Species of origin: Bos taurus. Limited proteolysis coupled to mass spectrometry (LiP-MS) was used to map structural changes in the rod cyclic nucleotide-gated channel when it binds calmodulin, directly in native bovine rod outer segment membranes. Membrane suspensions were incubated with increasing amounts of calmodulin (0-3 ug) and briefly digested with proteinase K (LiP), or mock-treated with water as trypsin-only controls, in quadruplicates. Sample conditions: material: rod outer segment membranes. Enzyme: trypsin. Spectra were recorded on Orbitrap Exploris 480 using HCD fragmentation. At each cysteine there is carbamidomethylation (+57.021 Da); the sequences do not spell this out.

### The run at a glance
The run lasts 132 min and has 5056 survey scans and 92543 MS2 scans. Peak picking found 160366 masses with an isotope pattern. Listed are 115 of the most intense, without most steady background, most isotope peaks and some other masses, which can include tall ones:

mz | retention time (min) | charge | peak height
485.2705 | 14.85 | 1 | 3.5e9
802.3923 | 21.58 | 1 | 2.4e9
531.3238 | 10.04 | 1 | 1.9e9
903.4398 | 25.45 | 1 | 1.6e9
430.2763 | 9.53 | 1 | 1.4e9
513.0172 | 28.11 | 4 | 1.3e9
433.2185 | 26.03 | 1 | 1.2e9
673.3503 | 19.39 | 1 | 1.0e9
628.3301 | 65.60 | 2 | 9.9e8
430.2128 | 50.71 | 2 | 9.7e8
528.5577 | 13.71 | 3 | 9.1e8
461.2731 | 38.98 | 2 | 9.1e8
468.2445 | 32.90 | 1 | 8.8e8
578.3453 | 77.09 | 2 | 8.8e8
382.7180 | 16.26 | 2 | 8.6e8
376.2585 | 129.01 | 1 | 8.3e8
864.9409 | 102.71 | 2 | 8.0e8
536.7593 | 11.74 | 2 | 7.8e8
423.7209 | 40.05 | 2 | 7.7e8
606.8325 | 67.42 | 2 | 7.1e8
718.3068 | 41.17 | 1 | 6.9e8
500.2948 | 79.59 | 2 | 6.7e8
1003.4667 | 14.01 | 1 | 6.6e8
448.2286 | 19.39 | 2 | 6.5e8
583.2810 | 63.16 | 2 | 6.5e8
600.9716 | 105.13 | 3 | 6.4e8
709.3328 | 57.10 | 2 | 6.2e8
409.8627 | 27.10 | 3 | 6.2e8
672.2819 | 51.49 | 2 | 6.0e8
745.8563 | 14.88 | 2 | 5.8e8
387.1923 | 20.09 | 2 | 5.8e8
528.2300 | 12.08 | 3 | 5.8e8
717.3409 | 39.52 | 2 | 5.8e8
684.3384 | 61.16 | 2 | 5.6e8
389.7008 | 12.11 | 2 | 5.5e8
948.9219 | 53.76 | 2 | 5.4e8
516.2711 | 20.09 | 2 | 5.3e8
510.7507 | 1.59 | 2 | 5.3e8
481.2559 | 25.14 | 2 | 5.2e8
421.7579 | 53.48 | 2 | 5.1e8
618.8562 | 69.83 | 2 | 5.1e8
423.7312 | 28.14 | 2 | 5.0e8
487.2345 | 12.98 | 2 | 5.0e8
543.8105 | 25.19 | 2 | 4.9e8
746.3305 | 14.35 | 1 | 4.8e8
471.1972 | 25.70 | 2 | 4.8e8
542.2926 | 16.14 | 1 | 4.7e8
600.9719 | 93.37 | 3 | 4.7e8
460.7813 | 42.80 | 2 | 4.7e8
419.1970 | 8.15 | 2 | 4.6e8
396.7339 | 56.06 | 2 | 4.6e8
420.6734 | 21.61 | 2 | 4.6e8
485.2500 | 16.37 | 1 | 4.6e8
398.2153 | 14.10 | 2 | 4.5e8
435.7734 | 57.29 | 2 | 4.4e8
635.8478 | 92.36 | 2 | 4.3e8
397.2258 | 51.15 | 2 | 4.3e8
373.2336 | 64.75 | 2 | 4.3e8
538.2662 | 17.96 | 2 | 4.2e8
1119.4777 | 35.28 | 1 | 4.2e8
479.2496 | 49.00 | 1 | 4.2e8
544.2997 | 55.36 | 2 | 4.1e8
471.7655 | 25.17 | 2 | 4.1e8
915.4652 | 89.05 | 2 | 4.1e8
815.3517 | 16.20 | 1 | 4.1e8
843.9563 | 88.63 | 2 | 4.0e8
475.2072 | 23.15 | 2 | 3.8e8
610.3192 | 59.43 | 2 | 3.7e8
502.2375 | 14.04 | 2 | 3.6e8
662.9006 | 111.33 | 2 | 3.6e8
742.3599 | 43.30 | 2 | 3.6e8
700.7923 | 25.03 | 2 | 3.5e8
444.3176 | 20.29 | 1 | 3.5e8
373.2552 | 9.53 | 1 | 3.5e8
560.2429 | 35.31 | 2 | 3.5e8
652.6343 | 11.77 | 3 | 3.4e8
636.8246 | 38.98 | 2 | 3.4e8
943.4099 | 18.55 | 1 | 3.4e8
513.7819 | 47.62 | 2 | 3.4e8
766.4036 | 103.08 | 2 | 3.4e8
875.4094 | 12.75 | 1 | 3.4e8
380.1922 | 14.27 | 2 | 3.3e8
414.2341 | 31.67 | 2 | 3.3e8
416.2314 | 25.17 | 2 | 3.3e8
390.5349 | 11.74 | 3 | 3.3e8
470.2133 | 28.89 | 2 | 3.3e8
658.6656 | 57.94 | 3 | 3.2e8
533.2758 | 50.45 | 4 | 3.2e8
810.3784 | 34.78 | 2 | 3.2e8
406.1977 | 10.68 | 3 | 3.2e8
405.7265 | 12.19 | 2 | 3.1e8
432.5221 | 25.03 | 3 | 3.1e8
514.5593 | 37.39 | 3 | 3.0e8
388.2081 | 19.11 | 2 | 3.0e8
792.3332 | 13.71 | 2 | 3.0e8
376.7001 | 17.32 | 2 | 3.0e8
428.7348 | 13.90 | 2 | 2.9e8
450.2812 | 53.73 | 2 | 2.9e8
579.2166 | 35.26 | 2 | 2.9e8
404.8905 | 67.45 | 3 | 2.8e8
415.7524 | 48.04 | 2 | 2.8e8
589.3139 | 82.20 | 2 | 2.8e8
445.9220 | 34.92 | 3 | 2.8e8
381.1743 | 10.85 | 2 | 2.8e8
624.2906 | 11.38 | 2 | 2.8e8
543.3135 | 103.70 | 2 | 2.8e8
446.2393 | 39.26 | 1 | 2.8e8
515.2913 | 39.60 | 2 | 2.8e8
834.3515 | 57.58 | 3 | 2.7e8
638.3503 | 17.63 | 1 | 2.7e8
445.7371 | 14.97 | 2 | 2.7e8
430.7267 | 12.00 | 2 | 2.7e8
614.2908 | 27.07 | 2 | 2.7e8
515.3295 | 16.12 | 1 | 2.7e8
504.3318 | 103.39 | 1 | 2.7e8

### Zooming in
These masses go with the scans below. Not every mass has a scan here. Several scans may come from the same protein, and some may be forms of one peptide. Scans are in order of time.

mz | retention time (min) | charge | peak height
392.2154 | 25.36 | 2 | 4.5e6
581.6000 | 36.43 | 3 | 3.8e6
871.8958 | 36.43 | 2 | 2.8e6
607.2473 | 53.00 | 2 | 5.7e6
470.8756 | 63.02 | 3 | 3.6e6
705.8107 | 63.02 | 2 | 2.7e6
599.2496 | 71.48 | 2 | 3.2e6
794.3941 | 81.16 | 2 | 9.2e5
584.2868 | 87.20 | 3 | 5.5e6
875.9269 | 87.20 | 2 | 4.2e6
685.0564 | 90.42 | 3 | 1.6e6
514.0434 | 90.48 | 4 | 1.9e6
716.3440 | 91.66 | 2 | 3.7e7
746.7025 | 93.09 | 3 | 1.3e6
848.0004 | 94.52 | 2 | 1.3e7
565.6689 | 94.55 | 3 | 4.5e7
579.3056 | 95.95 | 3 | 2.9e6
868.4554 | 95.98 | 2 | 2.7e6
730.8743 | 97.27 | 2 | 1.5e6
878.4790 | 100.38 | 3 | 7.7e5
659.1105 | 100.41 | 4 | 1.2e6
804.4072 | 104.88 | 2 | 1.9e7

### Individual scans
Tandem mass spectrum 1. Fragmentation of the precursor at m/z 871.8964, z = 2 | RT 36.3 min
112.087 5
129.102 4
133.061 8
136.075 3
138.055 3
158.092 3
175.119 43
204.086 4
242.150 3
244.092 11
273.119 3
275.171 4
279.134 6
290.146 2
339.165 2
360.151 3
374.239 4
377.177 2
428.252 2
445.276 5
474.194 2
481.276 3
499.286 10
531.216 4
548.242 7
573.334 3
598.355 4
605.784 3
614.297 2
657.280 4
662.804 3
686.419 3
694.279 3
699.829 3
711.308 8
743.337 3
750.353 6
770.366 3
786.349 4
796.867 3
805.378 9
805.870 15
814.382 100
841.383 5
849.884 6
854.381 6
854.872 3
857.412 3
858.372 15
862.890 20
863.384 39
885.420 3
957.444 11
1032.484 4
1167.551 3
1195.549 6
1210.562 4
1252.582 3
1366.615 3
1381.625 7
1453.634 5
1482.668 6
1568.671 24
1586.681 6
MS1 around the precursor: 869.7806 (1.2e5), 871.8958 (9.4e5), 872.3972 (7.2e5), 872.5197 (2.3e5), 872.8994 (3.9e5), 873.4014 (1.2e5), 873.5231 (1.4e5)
Candidates: {"DQTGNNRVFYGNSDR": "near certain"}
Fragment ions: y14(2+) at 814.38; y1 at 175.12; parent-17(2+) at 863.38; b14 at 1568.67; parent-18(2+) at 862.89; y7 at 858.37; y14-17(2+) at 805.87; b2 at 244.09; y8 at 957.44; y14-18(2+) at 805.38; y6 at 711.31; y12-17 at 1381.63; y5 at 548.24; b10 at 1195.55; y13-17 at 1482.67; y13(2+) at 750.35; b13 at 1453.63; R-17 immonium at 112.09; b9 at 1032.48; b7 at 786.35; y10-17 at 1210.56; y5-17 at 531.22; y11-17(2+) at 662.80; b12 at 1366.62; y1-17 at 158.09; y3-17 at 360.15; a10 at 1167.55; y2-17 at 273.12; y12(2+) at 699.83; b8 at 885.42; y10-17(2+) at 605.78; b11 at 1252.58; y6-17 at 694.28; Y immonium at 136.08; y2 at 290.15; y10(2+) at 614.30; y4-17 at 474.19; y3 at 377.18

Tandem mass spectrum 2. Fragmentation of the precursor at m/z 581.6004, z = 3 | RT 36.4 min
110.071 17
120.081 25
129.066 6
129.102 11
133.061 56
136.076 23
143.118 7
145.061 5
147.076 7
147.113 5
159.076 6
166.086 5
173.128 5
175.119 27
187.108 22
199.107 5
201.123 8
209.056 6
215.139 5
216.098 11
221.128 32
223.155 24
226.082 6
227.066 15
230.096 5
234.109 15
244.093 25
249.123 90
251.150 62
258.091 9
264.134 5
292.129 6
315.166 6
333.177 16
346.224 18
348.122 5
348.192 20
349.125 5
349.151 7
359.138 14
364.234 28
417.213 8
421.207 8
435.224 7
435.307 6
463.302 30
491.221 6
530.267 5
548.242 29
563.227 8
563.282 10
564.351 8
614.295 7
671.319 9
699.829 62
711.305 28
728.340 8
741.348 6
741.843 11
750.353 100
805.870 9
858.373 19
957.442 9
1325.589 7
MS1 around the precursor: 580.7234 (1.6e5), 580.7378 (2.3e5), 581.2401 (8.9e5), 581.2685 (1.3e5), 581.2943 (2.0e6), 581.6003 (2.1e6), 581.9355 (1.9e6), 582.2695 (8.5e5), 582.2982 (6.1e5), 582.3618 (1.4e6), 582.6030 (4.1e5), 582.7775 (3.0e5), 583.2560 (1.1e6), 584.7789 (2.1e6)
Same neutral mass as scan 1, in a different charge state and at about the same time. Recurring here: that scan's y1, y5, y6, y7, y8, y10(2+), y12(2+) and y13(2+).
Candidates: {"DQTGNNRVFYGNSDR": "near certain"}
Fragment ions: y13(2+) at 750.35; y12(2+) at 699.83; y5 at 548.24; y6 at 711.31; y1 at 175.12; b2 at 244.09; F immonium at 120.08; Y immonium at 136.08; y7 at 858.37; b2-17 at 227.07; a2 at 216.10; y13-17(2+) at 741.84; y11(2+) at 671.32; y8 at 957.44; y14-17(2+) at 805.87; y10(2+) at 614.30; b2-18 at 226.08; y4 at 491.22; y13-18(2+) at 741.35

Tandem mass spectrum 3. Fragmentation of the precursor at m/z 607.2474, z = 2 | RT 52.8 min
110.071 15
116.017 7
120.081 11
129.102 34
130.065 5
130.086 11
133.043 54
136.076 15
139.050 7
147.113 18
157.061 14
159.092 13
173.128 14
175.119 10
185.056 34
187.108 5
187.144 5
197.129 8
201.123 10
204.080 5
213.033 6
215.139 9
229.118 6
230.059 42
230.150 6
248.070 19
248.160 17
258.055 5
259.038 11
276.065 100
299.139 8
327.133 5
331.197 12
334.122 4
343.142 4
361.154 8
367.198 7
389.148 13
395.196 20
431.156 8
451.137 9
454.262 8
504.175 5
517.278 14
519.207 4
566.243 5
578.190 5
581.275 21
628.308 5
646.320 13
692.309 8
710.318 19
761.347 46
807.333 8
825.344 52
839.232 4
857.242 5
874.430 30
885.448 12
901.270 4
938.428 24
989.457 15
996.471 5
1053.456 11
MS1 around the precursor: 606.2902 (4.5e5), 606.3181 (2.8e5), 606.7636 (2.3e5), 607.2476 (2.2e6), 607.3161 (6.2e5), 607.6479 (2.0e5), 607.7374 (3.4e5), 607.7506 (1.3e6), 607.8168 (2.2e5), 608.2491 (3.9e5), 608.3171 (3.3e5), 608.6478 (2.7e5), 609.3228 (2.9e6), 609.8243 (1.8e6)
Candidates: {"CDIDEWM[Oxidation]TK": "near certain"}
Fragment ions: b2 at 276.07; a1 at 133.04; y6 at 825.34; y6-64 at 761.35; y1-18 at 129.10; y7-64 at 874.43; y7 at 938.43; y4 at 581.28; y3 at 395.20; y5 at 710.32; a2 at 248.07; y1 at 147.11; y2 at 248.16; y8-64 at 989.46; y4-64 at 517.28; y5-64 at 646.32; b3 at 389.15; W immonium at 159.09; y3-64 at 331.20; y1-17 at 130.09; y8 at 1053.46; int(DI-28) at 201.12; int(DEW) at 431.16; a3 at 361.15; y5-18 at 692.31; y6-18 at 807.33; int(DI) at 229.12; y2-18 at 230.15; b2-18 at 258.06; b4 at 504.18; int(DEWM[Oxidation]) at 578.19; int(WM[Oxidation]) at 334.12

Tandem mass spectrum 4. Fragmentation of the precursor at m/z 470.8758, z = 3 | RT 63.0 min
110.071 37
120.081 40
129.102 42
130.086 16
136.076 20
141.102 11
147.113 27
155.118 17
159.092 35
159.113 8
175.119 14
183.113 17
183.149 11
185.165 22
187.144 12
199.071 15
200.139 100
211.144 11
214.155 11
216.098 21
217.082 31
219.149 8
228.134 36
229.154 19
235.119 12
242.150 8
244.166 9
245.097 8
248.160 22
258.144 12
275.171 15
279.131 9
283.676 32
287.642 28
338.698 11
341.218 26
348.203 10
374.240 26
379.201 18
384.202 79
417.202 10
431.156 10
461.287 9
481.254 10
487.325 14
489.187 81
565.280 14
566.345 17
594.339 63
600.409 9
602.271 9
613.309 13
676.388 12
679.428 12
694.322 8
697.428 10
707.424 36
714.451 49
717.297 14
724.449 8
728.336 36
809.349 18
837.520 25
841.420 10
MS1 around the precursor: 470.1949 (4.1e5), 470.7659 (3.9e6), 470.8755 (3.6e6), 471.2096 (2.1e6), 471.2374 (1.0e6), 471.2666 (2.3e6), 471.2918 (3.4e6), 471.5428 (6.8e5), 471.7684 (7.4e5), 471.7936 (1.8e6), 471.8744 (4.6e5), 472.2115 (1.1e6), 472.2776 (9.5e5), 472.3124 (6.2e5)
Candidates: {"GRCDIDEWMTK": "near certain"}
Fragment ions: b4 at 489.19; y1-18 at 129.10; W immonium at 159.09; y1 at 147.11; y2 at 248.16; y3 at 379.20; y6 at 809.35; y1-17 at 130.09; b6 at 717.30; y4 at 565.28; b5 at 602.27; y5 at 694.32; b4(2+) at 245.10

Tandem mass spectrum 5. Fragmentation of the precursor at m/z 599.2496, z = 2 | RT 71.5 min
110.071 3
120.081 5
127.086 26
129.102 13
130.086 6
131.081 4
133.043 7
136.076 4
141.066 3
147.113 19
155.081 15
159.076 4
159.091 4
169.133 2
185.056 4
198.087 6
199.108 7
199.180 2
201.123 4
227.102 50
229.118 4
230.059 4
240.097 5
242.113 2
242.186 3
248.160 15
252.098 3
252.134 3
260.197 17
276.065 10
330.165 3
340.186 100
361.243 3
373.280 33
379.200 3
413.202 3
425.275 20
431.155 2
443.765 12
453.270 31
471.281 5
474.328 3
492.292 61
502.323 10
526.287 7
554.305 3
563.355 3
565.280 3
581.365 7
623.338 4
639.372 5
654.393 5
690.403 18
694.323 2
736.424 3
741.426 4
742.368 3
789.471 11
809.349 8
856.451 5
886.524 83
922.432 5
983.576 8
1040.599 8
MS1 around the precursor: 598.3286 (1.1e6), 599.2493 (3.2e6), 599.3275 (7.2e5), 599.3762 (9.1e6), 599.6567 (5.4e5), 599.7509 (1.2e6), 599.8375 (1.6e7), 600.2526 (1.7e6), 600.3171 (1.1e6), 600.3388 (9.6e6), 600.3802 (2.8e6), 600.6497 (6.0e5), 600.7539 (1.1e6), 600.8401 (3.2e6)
Compared with scan 3, this peptide measures about 16.00 Da lighter. Recurring here: scan 3's b2, y1 and y2. Shifted by that mass: that scan's y3 to 379.20, y4 to 565.28, y5 to 694.32, y6 to 809.35, y7 to 922.43.
Candidates: {"CDIDEWMTK": "very likely"}
Fragment ions: y1 at 147.11; y2 at 248.16; y1-18 at 129.10; b2 at 276.07; y6 at 809.35; a1 at 133.04; y1-17 at 130.09; y7 at 922.43; W immonium at 159.09; y3 at 379.20; y4 at 565.28; y5 at 694.32

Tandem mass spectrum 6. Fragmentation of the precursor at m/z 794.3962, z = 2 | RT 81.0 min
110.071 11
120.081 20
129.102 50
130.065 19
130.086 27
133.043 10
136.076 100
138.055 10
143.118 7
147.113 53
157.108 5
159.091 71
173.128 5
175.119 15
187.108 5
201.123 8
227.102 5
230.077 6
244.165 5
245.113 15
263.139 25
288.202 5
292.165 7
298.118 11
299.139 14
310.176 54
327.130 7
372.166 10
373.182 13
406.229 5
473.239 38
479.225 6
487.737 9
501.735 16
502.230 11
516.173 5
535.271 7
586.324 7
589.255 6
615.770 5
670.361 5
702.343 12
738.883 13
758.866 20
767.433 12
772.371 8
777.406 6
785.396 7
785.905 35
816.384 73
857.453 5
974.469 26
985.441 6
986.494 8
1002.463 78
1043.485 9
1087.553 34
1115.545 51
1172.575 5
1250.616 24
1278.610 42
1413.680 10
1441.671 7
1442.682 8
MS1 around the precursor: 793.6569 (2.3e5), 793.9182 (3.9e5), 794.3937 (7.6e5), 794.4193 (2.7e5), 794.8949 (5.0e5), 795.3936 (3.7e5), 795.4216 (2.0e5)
Candidates: {"RTDESLNWIYYK": "near certain"}
Fragment ions: Y immonium at 136.08; b8 at 1002.46; b7 at 816.38; W immonium at 159.09; y2 at 310.18; y1 at 147.11; b9 at 1115.55; y1-18 at 129.10; b10 at 1278.61; y3 at 473.24; a9 at 1087.55; y1-17 at 130.09; a8 at 974.47; a10 at 1250.62; b8(2+) at 501.74; b3 at 373.18; b6 at 702.34; b4 at 502.23; a11 at 1413.68; int(SL) at 201.12; b11 M+1 at 1442.68; b11 at 1441.67; y8-17(2+) at 535.27; y2-18 at 292.17; y4 at 586.32; b5 at 589.26; b8-17 at 985.44; int(SL-28) at 173.13

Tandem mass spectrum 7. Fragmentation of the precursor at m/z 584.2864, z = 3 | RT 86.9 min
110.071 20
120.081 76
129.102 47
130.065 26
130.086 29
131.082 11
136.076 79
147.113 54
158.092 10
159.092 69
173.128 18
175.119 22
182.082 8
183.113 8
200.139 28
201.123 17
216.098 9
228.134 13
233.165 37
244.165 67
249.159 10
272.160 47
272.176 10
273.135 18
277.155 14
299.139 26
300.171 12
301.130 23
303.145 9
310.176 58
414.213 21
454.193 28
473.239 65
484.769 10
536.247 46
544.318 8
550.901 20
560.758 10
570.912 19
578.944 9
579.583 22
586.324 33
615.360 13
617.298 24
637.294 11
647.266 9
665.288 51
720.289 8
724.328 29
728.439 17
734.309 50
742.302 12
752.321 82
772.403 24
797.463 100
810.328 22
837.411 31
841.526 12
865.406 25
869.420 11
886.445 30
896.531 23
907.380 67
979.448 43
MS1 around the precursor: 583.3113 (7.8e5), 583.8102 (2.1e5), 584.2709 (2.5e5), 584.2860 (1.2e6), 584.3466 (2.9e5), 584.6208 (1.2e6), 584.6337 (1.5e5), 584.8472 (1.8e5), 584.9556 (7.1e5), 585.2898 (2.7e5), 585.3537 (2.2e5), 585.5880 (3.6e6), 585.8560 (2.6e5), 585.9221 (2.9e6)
Against scan 6, the neutral mass is about 163.06 Da heavier. Shared peaks include scan 6's y1, y2, y3 and y4. Moved by the same mass: scan 6's b3 to 536.25 (b4 here), b4 to 665.29 (b5 here), b5 to 752.32 (b6 here), b6 to 865.41 (b7 here), b7 to 979.45 (b8 here).
Candidates: {"YRTDESLNWIYYK": "near certain"}
Fragment ions: b6 at 752.32; Y immonium at 136.08; W immonium at 159.09; y3 at 473.24; y2 at 310.18; y1 at 147.11; b5 at 665.29; b6-18 at 734.31; y1-18 at 129.10; b4 at 536.25; b8 at 979.45; y4 at 586.32; a7 at 837.41; y6 at 886.45; a6 at 724.33; y1-17 at 130.09; int(LN-28) at 200.14; b7 at 865.41; y5 at 772.40; int(NW) at 301.13; int(LNW) at 414.21; int(SL-28) at 173.13; int(NW-28) at 273.14; int(SL) at 201.12; int(IY) at 277.16; int(LN) at 228.13; int(WI) at 300.17; y6-17 at 869.42; a5 at 637.29; int(IY-28) at 249.16; int(WI-28) at 272.18; b2-17 at 303.15; int(SL-18) at 183.11

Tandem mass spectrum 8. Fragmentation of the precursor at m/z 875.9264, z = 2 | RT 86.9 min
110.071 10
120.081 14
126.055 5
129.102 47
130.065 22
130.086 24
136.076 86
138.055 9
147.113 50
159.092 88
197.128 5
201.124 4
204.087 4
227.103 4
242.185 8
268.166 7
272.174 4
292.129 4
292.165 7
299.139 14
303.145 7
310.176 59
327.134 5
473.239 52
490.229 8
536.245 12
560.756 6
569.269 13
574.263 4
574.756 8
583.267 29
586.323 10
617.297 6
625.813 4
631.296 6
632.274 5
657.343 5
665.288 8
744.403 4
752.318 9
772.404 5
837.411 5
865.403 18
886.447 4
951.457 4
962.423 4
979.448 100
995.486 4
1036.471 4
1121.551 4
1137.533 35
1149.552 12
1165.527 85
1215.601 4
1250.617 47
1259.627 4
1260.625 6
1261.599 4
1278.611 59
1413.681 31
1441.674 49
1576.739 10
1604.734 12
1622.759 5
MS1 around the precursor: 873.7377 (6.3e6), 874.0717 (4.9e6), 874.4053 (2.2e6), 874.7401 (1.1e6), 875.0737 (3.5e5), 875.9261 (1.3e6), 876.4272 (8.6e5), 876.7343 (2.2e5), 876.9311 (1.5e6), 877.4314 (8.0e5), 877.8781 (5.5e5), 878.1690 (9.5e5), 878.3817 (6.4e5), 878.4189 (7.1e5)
Same neutral mass as scan 7, in a different charge state and at about the same time. The peaks in common include that scan's b7, b8, y1, y2, y3, y4, y5 and y6.
Candidates: {"YRTDESLNWIYYK": "near certain"}
Fragment ions: b8 at 979.45; W immonium at 159.09; Y immonium at 136.08; b9 at 1165.53; y2 at 310.18; b10 at 1278.61; y3 at 473.24; y1 at 147.11; b11 at 1441.67; y1-18 at 129.10; a10 at 1250.62; a9 at 1137.53; a11 at 1413.68; b9(2+) at 583.27; y1-17 at 130.09; b7 at 865.40; int(YY-28) at 299.14; b4 at 536.25; b12 at 1604.73; a12 at 1576.74; y4 at 586.32; b6 at 752.32; b9-17(2+) at 574.76; b8(2+) at 490.23; b5 at 665.29; y2-18 at 292.17; b2-17 at 303.15; b10-17(2+) at 631.30; a7 at 837.41; y5 at 772.40; int(YY) at 327.13; int(SL) at 201.12; b9-18(2+) at 574.26; y9 at 1215.60; a8 at 951.46; y6 at 886.45; b8-17 at 962.42

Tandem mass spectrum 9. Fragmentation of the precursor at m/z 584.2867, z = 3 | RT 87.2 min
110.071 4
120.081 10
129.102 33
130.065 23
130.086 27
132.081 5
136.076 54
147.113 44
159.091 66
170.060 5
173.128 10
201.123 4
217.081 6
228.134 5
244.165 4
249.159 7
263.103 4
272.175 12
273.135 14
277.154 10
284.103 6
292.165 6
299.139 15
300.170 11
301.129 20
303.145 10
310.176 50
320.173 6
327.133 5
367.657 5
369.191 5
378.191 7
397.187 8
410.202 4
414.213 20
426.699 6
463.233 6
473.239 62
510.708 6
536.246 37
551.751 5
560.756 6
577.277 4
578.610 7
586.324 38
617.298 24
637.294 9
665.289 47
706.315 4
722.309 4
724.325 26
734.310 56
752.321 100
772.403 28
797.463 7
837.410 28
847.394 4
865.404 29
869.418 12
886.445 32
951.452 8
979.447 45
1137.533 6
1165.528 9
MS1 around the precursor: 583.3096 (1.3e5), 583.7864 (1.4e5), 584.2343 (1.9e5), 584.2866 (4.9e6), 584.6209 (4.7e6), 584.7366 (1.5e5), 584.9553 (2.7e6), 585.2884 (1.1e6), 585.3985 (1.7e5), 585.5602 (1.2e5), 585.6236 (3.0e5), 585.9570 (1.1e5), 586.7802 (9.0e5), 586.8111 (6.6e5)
Same neutral mass as scan 8, in a different charge state and at about the same time. Recurring here: that scan's b8, b9, y1, y2, y3, y4, y5 and y6.
Candidates: {"YRTDESLNWIYYK": "near certain"}
Fragment ions: b6 at 752.32; W immonium at 159.09; y3 at 473.24; b6-18 at 734.31; Y immonium at 136.08; y2 at 310.18; b5 at 665.29; b8 at 979.45; y1 at 147.11; y4 at 586.32; b4 at 536.25; y1-18 at 129.10; y6 at 886.45; b7 at 865.40; a7 at 837.41; y5 at 772.40; y1-17 at 130.09; a6 at 724.33; int(NW) at 301.13; int(LNW) at 414.21; int(YY-28) at 299.14; int(NW-28) at 273.14; int(WI-28) at 272.18; y6-17 at 869.42; int(WI) at 300.17; int(SL-28) at 173.13; b2-17 at 303.15; int(IY) at 277.15; a5 at 637.29; b9 at 1165.53; a8 at 951.45; y5-17(2+) at 378.19; parent-17(3+) at 578.61; int(IY-28) at 249.16; a9 at 1137.53; y2-18 at 292.17; b2 at 320.17; int(TD) at 217.08; int(WIY) at 463.23; int(LN) at 228.13; int(YY) at 327.13; b6-18(2+) at 367.66; b7-18 at 847.39; int(NWIY) at 577.28; int(SL) at 201.12

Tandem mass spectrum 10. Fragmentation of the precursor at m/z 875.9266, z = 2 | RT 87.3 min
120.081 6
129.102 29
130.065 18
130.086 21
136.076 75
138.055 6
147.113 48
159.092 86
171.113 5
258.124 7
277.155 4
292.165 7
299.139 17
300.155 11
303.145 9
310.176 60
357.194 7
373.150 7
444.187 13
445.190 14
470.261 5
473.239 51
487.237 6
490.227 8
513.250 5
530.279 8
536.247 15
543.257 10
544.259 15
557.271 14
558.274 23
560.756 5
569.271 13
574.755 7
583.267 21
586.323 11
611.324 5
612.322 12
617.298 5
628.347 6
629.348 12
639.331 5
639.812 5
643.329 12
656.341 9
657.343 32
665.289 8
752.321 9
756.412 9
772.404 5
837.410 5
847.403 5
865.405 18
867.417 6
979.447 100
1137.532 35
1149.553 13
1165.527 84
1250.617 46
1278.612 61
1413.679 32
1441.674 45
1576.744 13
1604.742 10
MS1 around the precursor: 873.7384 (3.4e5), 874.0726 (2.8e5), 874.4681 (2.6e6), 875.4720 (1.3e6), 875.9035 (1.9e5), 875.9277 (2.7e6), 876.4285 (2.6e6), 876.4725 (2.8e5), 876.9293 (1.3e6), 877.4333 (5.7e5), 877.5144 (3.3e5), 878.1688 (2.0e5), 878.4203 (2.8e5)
The same neutral mass as scan 9, at another charge and at about the same time. The peaks in common include scan 9's b7, b8, b9, y1, y2, y3, y4 and y5.
Candidates: {"YRTDESLNWIYYK": "near certain"}
Fragment ions: b8 at 979.45; W immonium at 159.09; b9 at 1165.53; Y immonium at 136.08; b10 at 1278.61; y2 at 310.18; y3 at 473.24; y1 at 147.11; a10 at 1250.62; b11 at 1441.67; a9 at 1137.53; y11-18 at 1413.68; y1-18 at 129.10; y1-17 at 130.09; b9(2+) at 583.27; b7 at 865.41; b4 at 536.25; int(DESL) at 445.19; a12 at 1576.74; y4 at 586.32; b12 at 1604.74; b6 at 752.32; b2-17 at 303.15; b5 at 665.29; b8(2+) at 490.23; y2-18 at 292.17; b9-17(2+) at 574.76; parent-17(2+) at 867.42; y5 at 772.40; a7 at 837.41; b10(2+) at 639.81; int(IY) at 277.16

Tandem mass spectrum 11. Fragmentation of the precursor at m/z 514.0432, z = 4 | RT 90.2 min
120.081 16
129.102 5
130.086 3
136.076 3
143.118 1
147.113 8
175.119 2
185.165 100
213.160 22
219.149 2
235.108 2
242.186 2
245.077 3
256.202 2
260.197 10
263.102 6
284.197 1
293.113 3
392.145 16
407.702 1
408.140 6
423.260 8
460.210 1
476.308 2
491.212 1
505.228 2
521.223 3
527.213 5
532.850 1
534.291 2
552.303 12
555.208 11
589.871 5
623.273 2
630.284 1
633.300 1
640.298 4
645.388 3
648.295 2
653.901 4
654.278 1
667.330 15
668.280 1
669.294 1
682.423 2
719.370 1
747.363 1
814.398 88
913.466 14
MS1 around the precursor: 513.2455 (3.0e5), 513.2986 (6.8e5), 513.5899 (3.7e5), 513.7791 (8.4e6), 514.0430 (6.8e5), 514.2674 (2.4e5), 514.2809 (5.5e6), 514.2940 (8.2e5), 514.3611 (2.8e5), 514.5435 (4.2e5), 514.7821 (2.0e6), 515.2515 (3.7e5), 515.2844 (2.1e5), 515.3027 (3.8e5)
Candidates: {"SDRTSTVQNLLRPPIISR": "very likely"}
Fragment ions: y10(2+) at 589.87; y11(2+) at 653.90; y11-17(2+) at 645.39; b6 at 648.30; y8(2+) at 476.31; y1 at 175.12; y6 at 682.42; y9(2+) at 532.85; b6-18 at 630.28; b4 at 460.21; b7 at 747.36; a7 at 719.37

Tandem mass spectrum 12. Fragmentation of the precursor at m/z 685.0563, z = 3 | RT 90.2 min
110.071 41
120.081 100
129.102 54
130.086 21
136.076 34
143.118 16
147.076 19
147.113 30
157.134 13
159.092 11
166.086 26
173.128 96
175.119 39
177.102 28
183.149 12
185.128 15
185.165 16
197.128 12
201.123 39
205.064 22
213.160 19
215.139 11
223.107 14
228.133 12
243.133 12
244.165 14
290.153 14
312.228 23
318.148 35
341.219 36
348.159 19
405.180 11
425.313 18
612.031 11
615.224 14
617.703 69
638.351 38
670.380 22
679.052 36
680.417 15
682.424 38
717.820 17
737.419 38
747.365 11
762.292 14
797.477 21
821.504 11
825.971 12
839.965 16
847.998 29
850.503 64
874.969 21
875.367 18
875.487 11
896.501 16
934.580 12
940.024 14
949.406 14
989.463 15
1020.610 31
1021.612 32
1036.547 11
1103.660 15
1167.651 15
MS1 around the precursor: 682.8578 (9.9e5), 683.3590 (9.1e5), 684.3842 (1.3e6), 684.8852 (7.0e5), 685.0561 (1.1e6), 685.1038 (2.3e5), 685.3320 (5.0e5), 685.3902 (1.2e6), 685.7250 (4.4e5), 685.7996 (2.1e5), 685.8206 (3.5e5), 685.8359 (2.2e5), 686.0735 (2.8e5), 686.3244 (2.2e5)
The same neutral mass as scan 11, at another charge and at about the same time. Recurring here: scan 11's b7, y1 and y6.
Candidates: {"SDRTSTVQNLLRPPIISR": "very likely"}
Fragment ions: y16(3+) at 617.70; y1 at 175.12; y6 at 682.42; parent-18(3+) at 679.05; y15(2+) at 848.00; y14(2+) at 797.48; b15(2+) at 839.97; b16(2+) at 896.50; b9 at 989.46; b17(2+) at 940.02; y8-17 at 934.58; y7-17 at 821.50; b7 at 747.37

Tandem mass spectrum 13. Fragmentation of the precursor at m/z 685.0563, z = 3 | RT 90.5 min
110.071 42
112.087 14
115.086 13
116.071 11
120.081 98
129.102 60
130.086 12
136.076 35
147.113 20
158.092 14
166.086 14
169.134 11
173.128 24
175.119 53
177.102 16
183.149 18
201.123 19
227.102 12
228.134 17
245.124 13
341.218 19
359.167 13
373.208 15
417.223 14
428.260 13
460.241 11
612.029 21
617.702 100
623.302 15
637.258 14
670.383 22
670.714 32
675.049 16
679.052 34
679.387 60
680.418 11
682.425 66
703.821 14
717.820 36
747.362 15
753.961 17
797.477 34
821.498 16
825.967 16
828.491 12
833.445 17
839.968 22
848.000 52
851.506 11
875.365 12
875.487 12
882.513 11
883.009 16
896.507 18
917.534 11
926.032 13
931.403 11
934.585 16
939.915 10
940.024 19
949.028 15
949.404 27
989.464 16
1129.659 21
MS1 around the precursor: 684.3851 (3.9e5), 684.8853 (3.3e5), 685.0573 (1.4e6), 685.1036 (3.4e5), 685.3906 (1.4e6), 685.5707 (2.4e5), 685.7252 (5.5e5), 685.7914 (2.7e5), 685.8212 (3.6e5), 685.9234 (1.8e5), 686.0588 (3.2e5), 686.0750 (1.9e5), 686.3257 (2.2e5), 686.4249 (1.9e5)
Same precursor as scan 12 and at about the same time. The peaks in common include scan 12's b15(2+), b16(2+), b17(2+), y1, y6, y14(2+), y15(2+) and y16(3+).
Candidates: {"SDRTSTVQNLLRPPIISR": "near certain"}
Fragment ions: y16(3+) at 617.70; y6 at 682.43; parent-18(3+) M+1 at 679.39; y1 at 175.12; y15(2+) at 848.00; parent-18(3+) at 679.05; y14(2+) at 797.48; b15(2+) at 839.97; int(NLL) at 341.22; b17(2+) at 940.02; b16(2+) at 896.51; y13(2+) at 753.96; b9 at 989.46; y7-17 at 821.50; y8-17 at 934.59; b7 at 747.36; R-17 immonium at 112.09; y1-17 at 158.09; y2-17 at 245.12; b3 at 359.17; y16-17(2+) at 917.53

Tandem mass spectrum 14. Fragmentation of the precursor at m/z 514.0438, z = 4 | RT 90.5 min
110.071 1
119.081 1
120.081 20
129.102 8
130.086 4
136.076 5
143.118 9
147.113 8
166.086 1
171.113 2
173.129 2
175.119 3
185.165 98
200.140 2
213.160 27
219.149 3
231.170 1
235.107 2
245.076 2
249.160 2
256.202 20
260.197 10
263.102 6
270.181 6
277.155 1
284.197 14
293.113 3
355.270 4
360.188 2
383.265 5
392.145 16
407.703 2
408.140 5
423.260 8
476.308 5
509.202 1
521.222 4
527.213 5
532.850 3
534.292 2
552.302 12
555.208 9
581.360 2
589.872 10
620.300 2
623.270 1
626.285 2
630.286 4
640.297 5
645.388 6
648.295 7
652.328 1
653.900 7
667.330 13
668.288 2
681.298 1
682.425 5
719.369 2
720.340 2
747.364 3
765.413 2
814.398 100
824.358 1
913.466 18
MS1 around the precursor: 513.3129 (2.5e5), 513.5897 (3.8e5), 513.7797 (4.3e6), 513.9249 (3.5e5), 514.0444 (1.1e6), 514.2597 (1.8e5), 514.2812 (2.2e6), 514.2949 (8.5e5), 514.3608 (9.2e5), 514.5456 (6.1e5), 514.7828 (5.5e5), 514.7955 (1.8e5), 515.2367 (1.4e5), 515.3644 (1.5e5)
Same neutral mass as scan 12, at another charge and at about the same time. Recurring here: that scan's b7, y1 and y6.
Candidates: {"SDRTSTVQNLLRPPIISR": "very likely"}
Fragment ions: y10(2+) at 589.87; b6 at 648.30; y11(2+) at 653.90; y11-17(2+) at 645.39; y8(2+) at 476.31; y6 at 682.43; b6-18 at 630.29; y9(2+) at 532.85; y1 at 175.12; b7 at 747.36; a7 at 719.37; a6 at 620.30; y10-17(2+) at 581.36

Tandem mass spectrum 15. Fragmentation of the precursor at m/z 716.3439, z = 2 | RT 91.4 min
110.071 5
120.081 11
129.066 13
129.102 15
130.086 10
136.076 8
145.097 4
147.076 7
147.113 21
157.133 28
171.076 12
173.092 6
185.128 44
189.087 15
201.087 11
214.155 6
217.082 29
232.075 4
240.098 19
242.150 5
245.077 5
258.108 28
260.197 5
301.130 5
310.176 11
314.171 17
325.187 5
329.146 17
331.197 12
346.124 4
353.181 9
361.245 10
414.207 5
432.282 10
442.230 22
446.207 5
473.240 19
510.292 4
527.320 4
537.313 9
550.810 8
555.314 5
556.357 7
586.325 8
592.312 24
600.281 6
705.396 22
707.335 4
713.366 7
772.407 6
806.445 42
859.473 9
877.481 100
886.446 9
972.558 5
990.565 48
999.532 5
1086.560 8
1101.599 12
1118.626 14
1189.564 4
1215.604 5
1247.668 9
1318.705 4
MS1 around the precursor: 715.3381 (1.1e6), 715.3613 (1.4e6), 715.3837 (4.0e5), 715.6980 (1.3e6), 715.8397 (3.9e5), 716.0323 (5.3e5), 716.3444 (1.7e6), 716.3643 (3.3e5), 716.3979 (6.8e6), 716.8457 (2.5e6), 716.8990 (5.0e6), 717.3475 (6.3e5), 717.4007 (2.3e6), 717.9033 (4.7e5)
Relative to scan 6, this peptide measures about 156.10 Da lighter. The peaks in common include scan 6's y1, y2, y3 and y4. Moved by the same mass: scan 6's b3 to 217.08 (b2 here), b4 to 346.12 (b3 here).
Candidates: {"TDESLNWIYYK": "near certain"}
Fragment ions: b2 at 217.08; y1 at 147.11; y3 at 473.24; y1-18 at 129.10; a2 at 189.09; y2 at 310.18; y1-17 at 130.09; y6 at 886.45; y8 at 1086.56; Y immonium at 136.08; y4 at 586.33; y5 at 772.41; y7 at 999.53; y9 at 1215.60; parent-18(2+) at 707.34; b3 at 346.12
Another precursor seems to contribute: LAEQIATLCATLK (2+), giving b2 at 185.13; y2 at 260.20; b3 at 314.17; y3 at 361.25; y4 at 432.28; b4 at 442.23; b5 at 555.31; y5 at 592.31; y6 at 705.40; y7 at 806.45; y8 at 877.48; y9 at 990.57; y10 at 1118.63; y11 at 1247.67; y12 at 1318.71

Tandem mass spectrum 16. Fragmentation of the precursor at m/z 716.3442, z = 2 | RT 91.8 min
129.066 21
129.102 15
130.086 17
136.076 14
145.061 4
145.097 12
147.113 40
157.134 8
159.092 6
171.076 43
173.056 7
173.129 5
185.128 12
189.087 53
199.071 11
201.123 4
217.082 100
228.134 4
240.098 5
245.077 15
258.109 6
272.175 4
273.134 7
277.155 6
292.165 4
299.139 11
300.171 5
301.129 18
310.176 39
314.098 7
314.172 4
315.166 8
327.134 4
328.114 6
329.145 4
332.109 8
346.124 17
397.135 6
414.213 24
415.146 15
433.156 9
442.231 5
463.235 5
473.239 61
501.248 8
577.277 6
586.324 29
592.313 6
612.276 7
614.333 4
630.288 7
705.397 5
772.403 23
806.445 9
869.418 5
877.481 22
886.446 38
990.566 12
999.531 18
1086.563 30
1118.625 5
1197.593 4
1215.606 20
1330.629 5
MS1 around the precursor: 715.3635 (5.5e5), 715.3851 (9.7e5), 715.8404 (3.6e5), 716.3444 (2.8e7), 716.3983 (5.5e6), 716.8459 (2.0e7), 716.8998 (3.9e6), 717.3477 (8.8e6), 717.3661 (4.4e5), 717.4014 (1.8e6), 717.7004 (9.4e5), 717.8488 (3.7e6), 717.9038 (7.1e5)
Same precursor as scan 15 and at about the same time. The peaks in common include that scan's y2, y3, y4, y5, y6, y7, y8 and y9.
Candidates: {"TDESLNWIYYK": "near certain"}
Fragment ions: b2 at 217.08; y3 at 473.24; a2 at 189.09; y1 at 147.11; y2 at 310.18; y6 at 886.45; y8 at 1086.56; y4 at 586.32; int(LNW) at 414.21; y5 at 772.40; y9 at 1215.61; y7 at 999.53; int(NW) at 301.13; b3 at 346.12; y1-17 at 130.09; int(DE) at 245.08; y1-18 at 129.10; b4-18 at 415.15; Y immonium at 136.08; b2-18 at 199.07; int(YY-28) at 299.14; b4 at 433.16; int(SLNW) at 501.25; int(SLN) at 315.17; int(DES) at 332.11; int(DES-18) at 314.10; int(NW-28) at 273.13; b3-18 at 328.11; W immonium at 159.09; int(IY) at 277.16; int(NWIY) at 577.28; int(SL-28) at 173.13; y6-17 at 869.42; y10 at 1330.63; int(WIY) at 463.24; int(WI) at 300.17; int(LN) at 228.13; y2-18 at 292.17; y9-18 at 1197.59; int(WI-28) at 272.18; int(SL) at 201.12; int(YY) at 327.13
Another precursor seems to contribute: LAEQIATLCATLK (2+), giving b2 at 185.13; b3 at 314.17; b4 at 442.23; y5 at 592.31; y6 at 705.40; y7 at 806.45; y8 at 877.48; y9 at 990.57; y10 at 1118.63

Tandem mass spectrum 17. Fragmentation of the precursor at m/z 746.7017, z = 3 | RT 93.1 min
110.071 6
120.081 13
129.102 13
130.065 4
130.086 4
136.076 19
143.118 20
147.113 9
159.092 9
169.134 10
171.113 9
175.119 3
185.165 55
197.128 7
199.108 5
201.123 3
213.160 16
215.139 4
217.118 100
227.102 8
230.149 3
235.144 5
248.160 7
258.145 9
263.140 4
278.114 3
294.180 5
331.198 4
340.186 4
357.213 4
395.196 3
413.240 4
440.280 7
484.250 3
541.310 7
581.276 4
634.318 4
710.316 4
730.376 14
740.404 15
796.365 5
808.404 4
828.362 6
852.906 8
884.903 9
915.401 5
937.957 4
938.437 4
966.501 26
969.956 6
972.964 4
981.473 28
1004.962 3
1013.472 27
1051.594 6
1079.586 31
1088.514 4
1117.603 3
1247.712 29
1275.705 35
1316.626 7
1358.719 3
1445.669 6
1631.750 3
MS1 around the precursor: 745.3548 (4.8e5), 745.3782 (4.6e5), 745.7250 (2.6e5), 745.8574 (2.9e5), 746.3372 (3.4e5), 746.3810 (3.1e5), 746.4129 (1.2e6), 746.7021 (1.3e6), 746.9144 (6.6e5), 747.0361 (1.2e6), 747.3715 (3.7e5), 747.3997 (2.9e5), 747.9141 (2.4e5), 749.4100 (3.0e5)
Relative to scan 3, this peptide measures about 1024.60 Da heavier. Shared peaks include that scan's y1, y2, y3, y4, y5 and y7.
Candidates: {"VISGILTQGRCDIDEWM[Oxidation]TK": "near certain"}
Fragment ions: a2 at 185.17; y17-64(2+) at 981.47; y17(2+) at 1013.47; b2 at 213.16; y1-18 at 129.10; y14(2+) at 884.90; W immonium at 159.09; y1 at 147.11; int(ISG) at 258.15; y14-64(2+) at 852.91; y2 at 248.16; y16(2+) at 969.96; y13(2+) at 828.36; y13-64(2+) at 796.37; y1-17 at 130.09; y16-64(2+) at 937.96; y5 at 710.32; y7 at 938.44; b4 at 357.21; y4 at 581.28; y3-64 at 331.20; y17-17(2+) at 1004.96; y2-18 at 230.15; y3 at 395.20

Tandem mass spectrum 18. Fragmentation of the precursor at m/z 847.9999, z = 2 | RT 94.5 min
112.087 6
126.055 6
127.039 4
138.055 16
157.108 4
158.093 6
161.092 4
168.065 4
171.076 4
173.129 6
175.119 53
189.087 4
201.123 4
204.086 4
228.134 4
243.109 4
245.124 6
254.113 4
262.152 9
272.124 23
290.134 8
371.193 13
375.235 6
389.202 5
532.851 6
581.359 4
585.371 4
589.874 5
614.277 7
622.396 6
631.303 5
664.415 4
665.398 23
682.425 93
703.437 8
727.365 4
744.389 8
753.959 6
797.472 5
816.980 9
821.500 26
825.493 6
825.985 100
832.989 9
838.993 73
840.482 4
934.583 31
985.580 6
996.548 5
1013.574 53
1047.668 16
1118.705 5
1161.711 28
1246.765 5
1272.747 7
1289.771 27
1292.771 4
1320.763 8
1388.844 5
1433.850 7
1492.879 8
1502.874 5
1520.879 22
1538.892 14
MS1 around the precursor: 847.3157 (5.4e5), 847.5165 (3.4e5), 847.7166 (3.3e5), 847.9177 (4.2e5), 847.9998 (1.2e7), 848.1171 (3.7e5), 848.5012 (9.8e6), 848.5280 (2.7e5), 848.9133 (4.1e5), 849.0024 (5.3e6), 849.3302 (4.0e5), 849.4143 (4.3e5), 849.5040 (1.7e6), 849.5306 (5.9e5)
Against scan 11, the neutral mass is about 358.16 Da lighter. Shared peaks include that scan's y1, y6, y9(2+) and y10(2+). Shifted by that mass: that scan's b6 to 290.13 (b3 here), b7 to 389.20 (b4 here).
Candidates: {"TSTVQNLLRPPIISR": "near certain"}
Fragment ions: y6 at 682.43; parent-18(2+) at 838.99; b9 at 1013.57; y1 at 175.12; y8-17 at 934.58; y10-17 at 1161.71; y11-17 at 1289.77; y7-17 at 821.50; y6-17 at 665.40; b3-18 at 272.12; b14 at 1520.88; y9-17 at 1047.67; b4-18 at 371.19; y2 at 262.15; a14 at 1492.88; b3 at 290.13; y12(2+) at 703.44; b7 at 744.39; b12 at 1320.76; b13 at 1433.85; b6-17 at 614.28; y3 at 375.24; y9(2+) at 532.85; int(TV-28) at 173.13; R-17 immonium at 112.09; y13(2+) at 753.96; a9 at 985.58; y1-17 at 158.09; y2-17 at 245.12; y12-17 at 1388.84; y10(2+) at 589.87; b4 at 389.20; b9-17 at 996.55; y14(2+) at 797.47; b6 at 631.30; b14-18 at 1502.87; y6-18 at 664.42; y5 at 585.37; y10-17(2+) at 581.36; b7-17 at 727.37; int(TV) at 201.12; b2 at 189.09; b2-18 at 171.08; y1-18 at 157.11; a12 at 1292.77; int(VQ) at 228.13; int(QN) at 243.11; a2 at 161.09

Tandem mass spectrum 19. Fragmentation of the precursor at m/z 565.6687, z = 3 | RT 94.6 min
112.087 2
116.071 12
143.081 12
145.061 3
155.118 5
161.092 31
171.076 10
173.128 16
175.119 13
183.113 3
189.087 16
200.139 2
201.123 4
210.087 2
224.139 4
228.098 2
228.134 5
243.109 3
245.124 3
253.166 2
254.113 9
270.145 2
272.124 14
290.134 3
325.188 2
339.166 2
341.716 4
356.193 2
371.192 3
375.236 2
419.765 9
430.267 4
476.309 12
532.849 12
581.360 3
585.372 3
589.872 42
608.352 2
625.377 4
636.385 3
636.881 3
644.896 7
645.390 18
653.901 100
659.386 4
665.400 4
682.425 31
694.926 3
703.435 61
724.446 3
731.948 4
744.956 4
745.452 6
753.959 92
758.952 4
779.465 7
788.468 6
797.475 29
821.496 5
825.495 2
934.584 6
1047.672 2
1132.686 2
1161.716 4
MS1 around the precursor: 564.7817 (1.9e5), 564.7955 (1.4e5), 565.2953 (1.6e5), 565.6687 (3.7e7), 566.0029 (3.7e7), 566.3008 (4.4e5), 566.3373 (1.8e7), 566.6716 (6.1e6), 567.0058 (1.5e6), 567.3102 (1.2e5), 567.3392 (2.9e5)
The same neutral mass as scan 18, at another charge and at about the same time. Recurring here: scan 18's y3, y5, y6, y9(2+), y10(2+), y12(2+), y13(2+) and y14(2+).
Candidates: {"TSTVQNLLRPPIISR": "near certain"}
Fragment ions: y11(2+) at 653.90; y13(2+) at 753.96; y12(2+) at 703.44; y10(2+) at 589.87; y6 at 682.43; a2 at 161.09; y14(2+) at 797.48; y11-17(2+) at 645.39; int(TV-28) at 173.13; b2 at 189.09; b3-18 at 272.12; y1 at 175.12; y8(2+) at 476.31; y9(2+) at 532.85; b2-18 at 171.08; y7(2+) at 419.77; y11-18(2+) at 644.90; y13-17(2+) at 745.45; y8-17 at 934.58; y14-18(2+) at 788.47; int(VQ) at 228.13; y7-17 at 821.50; int(TV) at 201.12; y13-18(2+) at 744.96; y6(2+) at 341.72; y6-17 at 665.40; y10-17 at 1161.72; int(QN) at 243.11; y10-17(2+) at 581.36; int(TV-18) at 183.11; y5 at 585.37; b3 at 290.13; b4-18 at 371.19; y2-17 at 245.12; y12-17(2+) at 694.93; y9-17 at 1047.67; R-17 immonium at 112.09; int(QNL) at 356.19; y3 at 375.24; int(VQ-28) at 200.14

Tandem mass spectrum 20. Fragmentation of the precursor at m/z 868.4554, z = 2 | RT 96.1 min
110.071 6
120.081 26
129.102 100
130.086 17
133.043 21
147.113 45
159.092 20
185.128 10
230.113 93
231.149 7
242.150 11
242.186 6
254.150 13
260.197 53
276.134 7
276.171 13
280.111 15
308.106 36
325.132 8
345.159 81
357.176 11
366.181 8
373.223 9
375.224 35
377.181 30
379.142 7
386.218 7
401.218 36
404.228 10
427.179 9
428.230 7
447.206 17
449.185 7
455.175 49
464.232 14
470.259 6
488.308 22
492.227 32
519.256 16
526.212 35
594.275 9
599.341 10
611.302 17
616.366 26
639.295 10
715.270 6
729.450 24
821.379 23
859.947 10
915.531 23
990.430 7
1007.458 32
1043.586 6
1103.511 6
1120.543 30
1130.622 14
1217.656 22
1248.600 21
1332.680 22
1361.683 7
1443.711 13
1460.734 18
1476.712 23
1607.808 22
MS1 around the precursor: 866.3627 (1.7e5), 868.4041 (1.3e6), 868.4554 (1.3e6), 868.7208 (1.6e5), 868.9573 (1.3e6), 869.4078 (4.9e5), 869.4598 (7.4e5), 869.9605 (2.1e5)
Candidates: {"KFQDSSQWLQIDLK": "near certain"}
Fragment ions: y1-18 at 129.10; y2 at 260.20; y1 at 147.11; y3 at 375.22; b8 at 1007.46; b9 at 1120.54; y5 at 616.37; F immonium at 120.08; y6 at 729.45; b12 at 1476.71; b7 at 821.38; y7 at 915.53; y4 at 488.31; y13 at 1607.81; y11 at 1332.68; y10 at 1217.66; b10 at 1248.60; W immonium at 159.09; y12 at 1460.73; y1-17 at 130.09; b4 at 519.26; y9 at 1130.62; y12-17 at 1443.71; b2 at 276.17; int(LQ) at 242.15; int(QID) at 357.18; b3 at 404.23; parent-17(2+) at 859.95; y5-17 at 599.34; b3-18 at 386.22; int(FQ) at 276.13; b8-17 at 990.43; b11 at 1361.68; int(QWL) at 428.23; y2-18 at 242.19; int(LQID) at 470.26; y8 at 1043.59; b9-17 at 1103.51

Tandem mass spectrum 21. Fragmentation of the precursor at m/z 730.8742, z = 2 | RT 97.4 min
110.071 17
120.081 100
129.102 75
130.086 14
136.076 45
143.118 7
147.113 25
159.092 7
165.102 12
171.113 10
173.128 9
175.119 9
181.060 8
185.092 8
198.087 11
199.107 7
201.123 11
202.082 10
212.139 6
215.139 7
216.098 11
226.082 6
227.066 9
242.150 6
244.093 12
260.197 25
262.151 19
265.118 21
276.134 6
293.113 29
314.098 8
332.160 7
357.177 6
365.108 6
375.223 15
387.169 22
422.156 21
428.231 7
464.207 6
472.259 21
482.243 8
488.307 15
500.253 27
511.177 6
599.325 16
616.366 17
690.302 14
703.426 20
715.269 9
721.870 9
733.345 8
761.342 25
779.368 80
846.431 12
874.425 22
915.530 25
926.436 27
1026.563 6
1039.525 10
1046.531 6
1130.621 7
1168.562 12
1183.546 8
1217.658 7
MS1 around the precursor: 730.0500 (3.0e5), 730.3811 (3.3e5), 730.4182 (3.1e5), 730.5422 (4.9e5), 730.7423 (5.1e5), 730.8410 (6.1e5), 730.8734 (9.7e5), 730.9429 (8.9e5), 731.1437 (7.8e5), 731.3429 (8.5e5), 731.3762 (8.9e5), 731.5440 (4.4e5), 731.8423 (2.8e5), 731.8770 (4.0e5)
Against scan 20, the neutral mass is about 275.16 Da lighter. Shared peaks include that scan's y1, y2, y3, y4, y5, y7, y9 and y10. Shifted by that mass: scan 20's b4 to 244.09 (b2 here).
Candidates: {"QDSSQWLQIDLK": "near certain"}
Fragment ions: y1-18 at 129.10; y2 at 260.20; y7 at 915.53; y1 at 147.11; y5 at 616.37; y3 at 375.22; y4 at 488.31; y1-17 at 130.09; b2 at 244.09; a2 at 216.10; parent-18(2+) at 721.87; b6-17 at 715.27; b2-17 at 227.07; b10-18 at 1183.55; b3-17 at 314.10; y10 at 1217.66; W immonium at 159.09; y9 at 1130.62; int(QWL) at 428.23; y8-17 at 1026.56; b2-18 at 226.08; int(QID) at 357.18

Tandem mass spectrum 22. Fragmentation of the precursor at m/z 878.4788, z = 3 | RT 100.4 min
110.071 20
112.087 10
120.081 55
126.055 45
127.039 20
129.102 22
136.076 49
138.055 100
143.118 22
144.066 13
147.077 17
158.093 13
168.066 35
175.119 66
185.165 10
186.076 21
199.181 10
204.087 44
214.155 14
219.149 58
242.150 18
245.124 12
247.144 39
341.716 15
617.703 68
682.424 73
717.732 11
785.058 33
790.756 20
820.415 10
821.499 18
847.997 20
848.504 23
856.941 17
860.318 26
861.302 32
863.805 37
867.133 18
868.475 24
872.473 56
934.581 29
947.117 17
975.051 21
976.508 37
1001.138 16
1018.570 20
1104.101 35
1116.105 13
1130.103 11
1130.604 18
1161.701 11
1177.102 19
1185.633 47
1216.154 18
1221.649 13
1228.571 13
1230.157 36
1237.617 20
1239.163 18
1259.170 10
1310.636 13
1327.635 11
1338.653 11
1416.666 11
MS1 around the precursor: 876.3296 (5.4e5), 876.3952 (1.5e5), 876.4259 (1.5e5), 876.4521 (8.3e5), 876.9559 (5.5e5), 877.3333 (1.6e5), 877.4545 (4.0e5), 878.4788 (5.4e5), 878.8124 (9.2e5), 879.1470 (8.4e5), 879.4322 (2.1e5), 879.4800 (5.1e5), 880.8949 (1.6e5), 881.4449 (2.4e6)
Relative to scan 12, this peptide measures about 580.27 Da heavier. Shared peaks include that scan's y1, y6 and y15(2+). Shifted by that mass, divided by the ion's charge: that scan's b7 to 1327.64 (b12 here), b15(2+) to 1130.10 (b20(2+) here), b17(2+) to 1230.16 (b22(2+) here).
Candidates: {"VFYGNSDRTSTVQNLLRPPIISR": "very likely"}
Fragment ions: y6 at 682.42; y1 at 175.12; a2 at 219.15; parent-18(3+) at 872.47; F immonium at 120.08; Y immonium at 136.08; y21-17(2+) at 1185.63; b2 at 247.14; b17(2+) at 976.51; b22(2+) at 1230.16; y20-17(2+) at 1104.10; y8-17 at 934.58; y15(2+) M+1 at 848.50; y17-17(2+) at 975.05; y15(2+) at 848.00; y18-17(2+) at 1018.57; b20(2+) M+1 at 1130.60; y7-17 at 821.50; y6(2+) at 341.72; b22-17(2+) at 1221.65; b11 at 1228.57; y1-17 at 158.09; y2-17 at 245.12; b12 at 1327.64; b20(2+) at 1130.10; y10-17 at 1161.70; y22-17(2+) at 1259.17; R-17 immonium at 112.09

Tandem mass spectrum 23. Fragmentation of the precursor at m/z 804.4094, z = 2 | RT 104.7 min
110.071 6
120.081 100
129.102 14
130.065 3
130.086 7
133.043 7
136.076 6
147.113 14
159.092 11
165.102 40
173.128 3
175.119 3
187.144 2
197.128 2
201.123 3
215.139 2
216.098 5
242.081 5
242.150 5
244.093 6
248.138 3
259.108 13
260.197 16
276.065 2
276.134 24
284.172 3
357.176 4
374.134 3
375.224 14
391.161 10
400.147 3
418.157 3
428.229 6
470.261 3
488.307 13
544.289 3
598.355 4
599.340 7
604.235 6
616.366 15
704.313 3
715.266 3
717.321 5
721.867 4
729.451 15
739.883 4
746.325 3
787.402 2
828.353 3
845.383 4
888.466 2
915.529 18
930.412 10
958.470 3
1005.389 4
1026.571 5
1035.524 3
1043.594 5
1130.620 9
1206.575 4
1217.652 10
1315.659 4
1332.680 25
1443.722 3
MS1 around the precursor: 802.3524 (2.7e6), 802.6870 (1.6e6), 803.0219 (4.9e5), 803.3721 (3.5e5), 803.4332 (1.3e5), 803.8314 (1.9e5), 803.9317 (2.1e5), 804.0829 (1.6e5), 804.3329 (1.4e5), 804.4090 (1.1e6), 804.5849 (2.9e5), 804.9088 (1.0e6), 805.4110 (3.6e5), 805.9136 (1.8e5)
Relative to scan 20, this peptide measures about 128.09 Da lighter. Recurring here: scan 20's y4, y5, y6, y7, y8, y9, y10 and y11. Shifted by that mass: scan 20's b3 to 276.13 (b2 here), b4 to 391.16 (b3 here).
Candidates: {"FQDSSQWLQIDLK": "near certain"}
Fragment ions: F immonium at 120.08; y11 at 1332.68; b2 at 276.13; y7 at 915.53; y2 at 260.20; y6 at 729.45; y5 at 616.37; y3 at 375.22; y1 at 147.11; y1-18 at 129.10; b2-17 at 259.11; y4 at 488.31; W immonium at 159.09; y10 at 1217.65; b3 at 391.16; y9 at 1130.62; y1-17 at 130.09; y5-17 at 599.34; int(QD) at 244.09; int(QWL) at 428.23; y8-17 at 1026.57; y8 at 1043.59; int(LQ) at 242.15; int(SQ) at 216.10; y12-18(2+) at 721.87; int(QID) at 357.18; y5-18 at 598.36; y11-17 at 1315.66; int(LQID) at 470.26; int(QDSS) at 418.16; b3-17 at 374.13; a2 at 248.14; y12-17 at 1443.72

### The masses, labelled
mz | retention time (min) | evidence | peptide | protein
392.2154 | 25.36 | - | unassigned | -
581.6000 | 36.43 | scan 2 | DQTGNNRVFYGNSDR | RS1
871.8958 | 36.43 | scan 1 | DQTGNNRVFYGNSDR | RS1
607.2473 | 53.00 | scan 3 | CDIDEWM[Oxidation]TK | RS1
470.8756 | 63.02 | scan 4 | GRCDIDEWMTK | RS1
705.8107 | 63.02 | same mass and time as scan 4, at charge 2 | GRCDIDEWMTK | RS1
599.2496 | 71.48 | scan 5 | CDIDEWMTK | RS1
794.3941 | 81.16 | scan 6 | RTDESLNWIYYK | RS1
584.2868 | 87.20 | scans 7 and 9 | YRTDESLNWIYYK | RS1
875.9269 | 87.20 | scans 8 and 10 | YRTDESLNWIYYK | RS1
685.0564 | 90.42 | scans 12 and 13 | SDRTSTVQNLLRPPIISR | RS1
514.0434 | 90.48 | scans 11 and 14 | SDRTSTVQNLLRPPIISR | RS1
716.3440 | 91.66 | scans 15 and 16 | TDESLNWIYYK | RS1
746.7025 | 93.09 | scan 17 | VISGILTQGRCDIDEWM[Oxidation]TK | RS1
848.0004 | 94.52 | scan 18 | TSTVQNLLRPPIISR | RS1
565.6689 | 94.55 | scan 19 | TSTVQNLLRPPIISR | RS1
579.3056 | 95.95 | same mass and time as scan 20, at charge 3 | KFQDSSQWLQIDLK | RS1
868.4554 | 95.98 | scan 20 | KFQDSSQWLQIDLK | RS1
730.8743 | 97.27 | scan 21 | QDSSQWLQIDLK | RS1
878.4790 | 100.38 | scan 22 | VFYGNSDRTSTVQNLLRPPIISR | RS1
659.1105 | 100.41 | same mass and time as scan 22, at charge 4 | VFYGNSDRTSTVQNLLRPPIISR | RS1
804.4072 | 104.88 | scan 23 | FQDSSQWLQIDLK | RS1

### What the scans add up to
- Scans 1, 2, 3, 4, 5, 6, 7, 8, 9, 10, 11, 12, 13, 14, 15, 16, 17, 18, 19, 20, 21, 22 and 23: 13 peptides of Retinoschisin (RS1, F1MPS1). These scans cover residues 115-128, 132-150 and 155-197 of its 224 residues.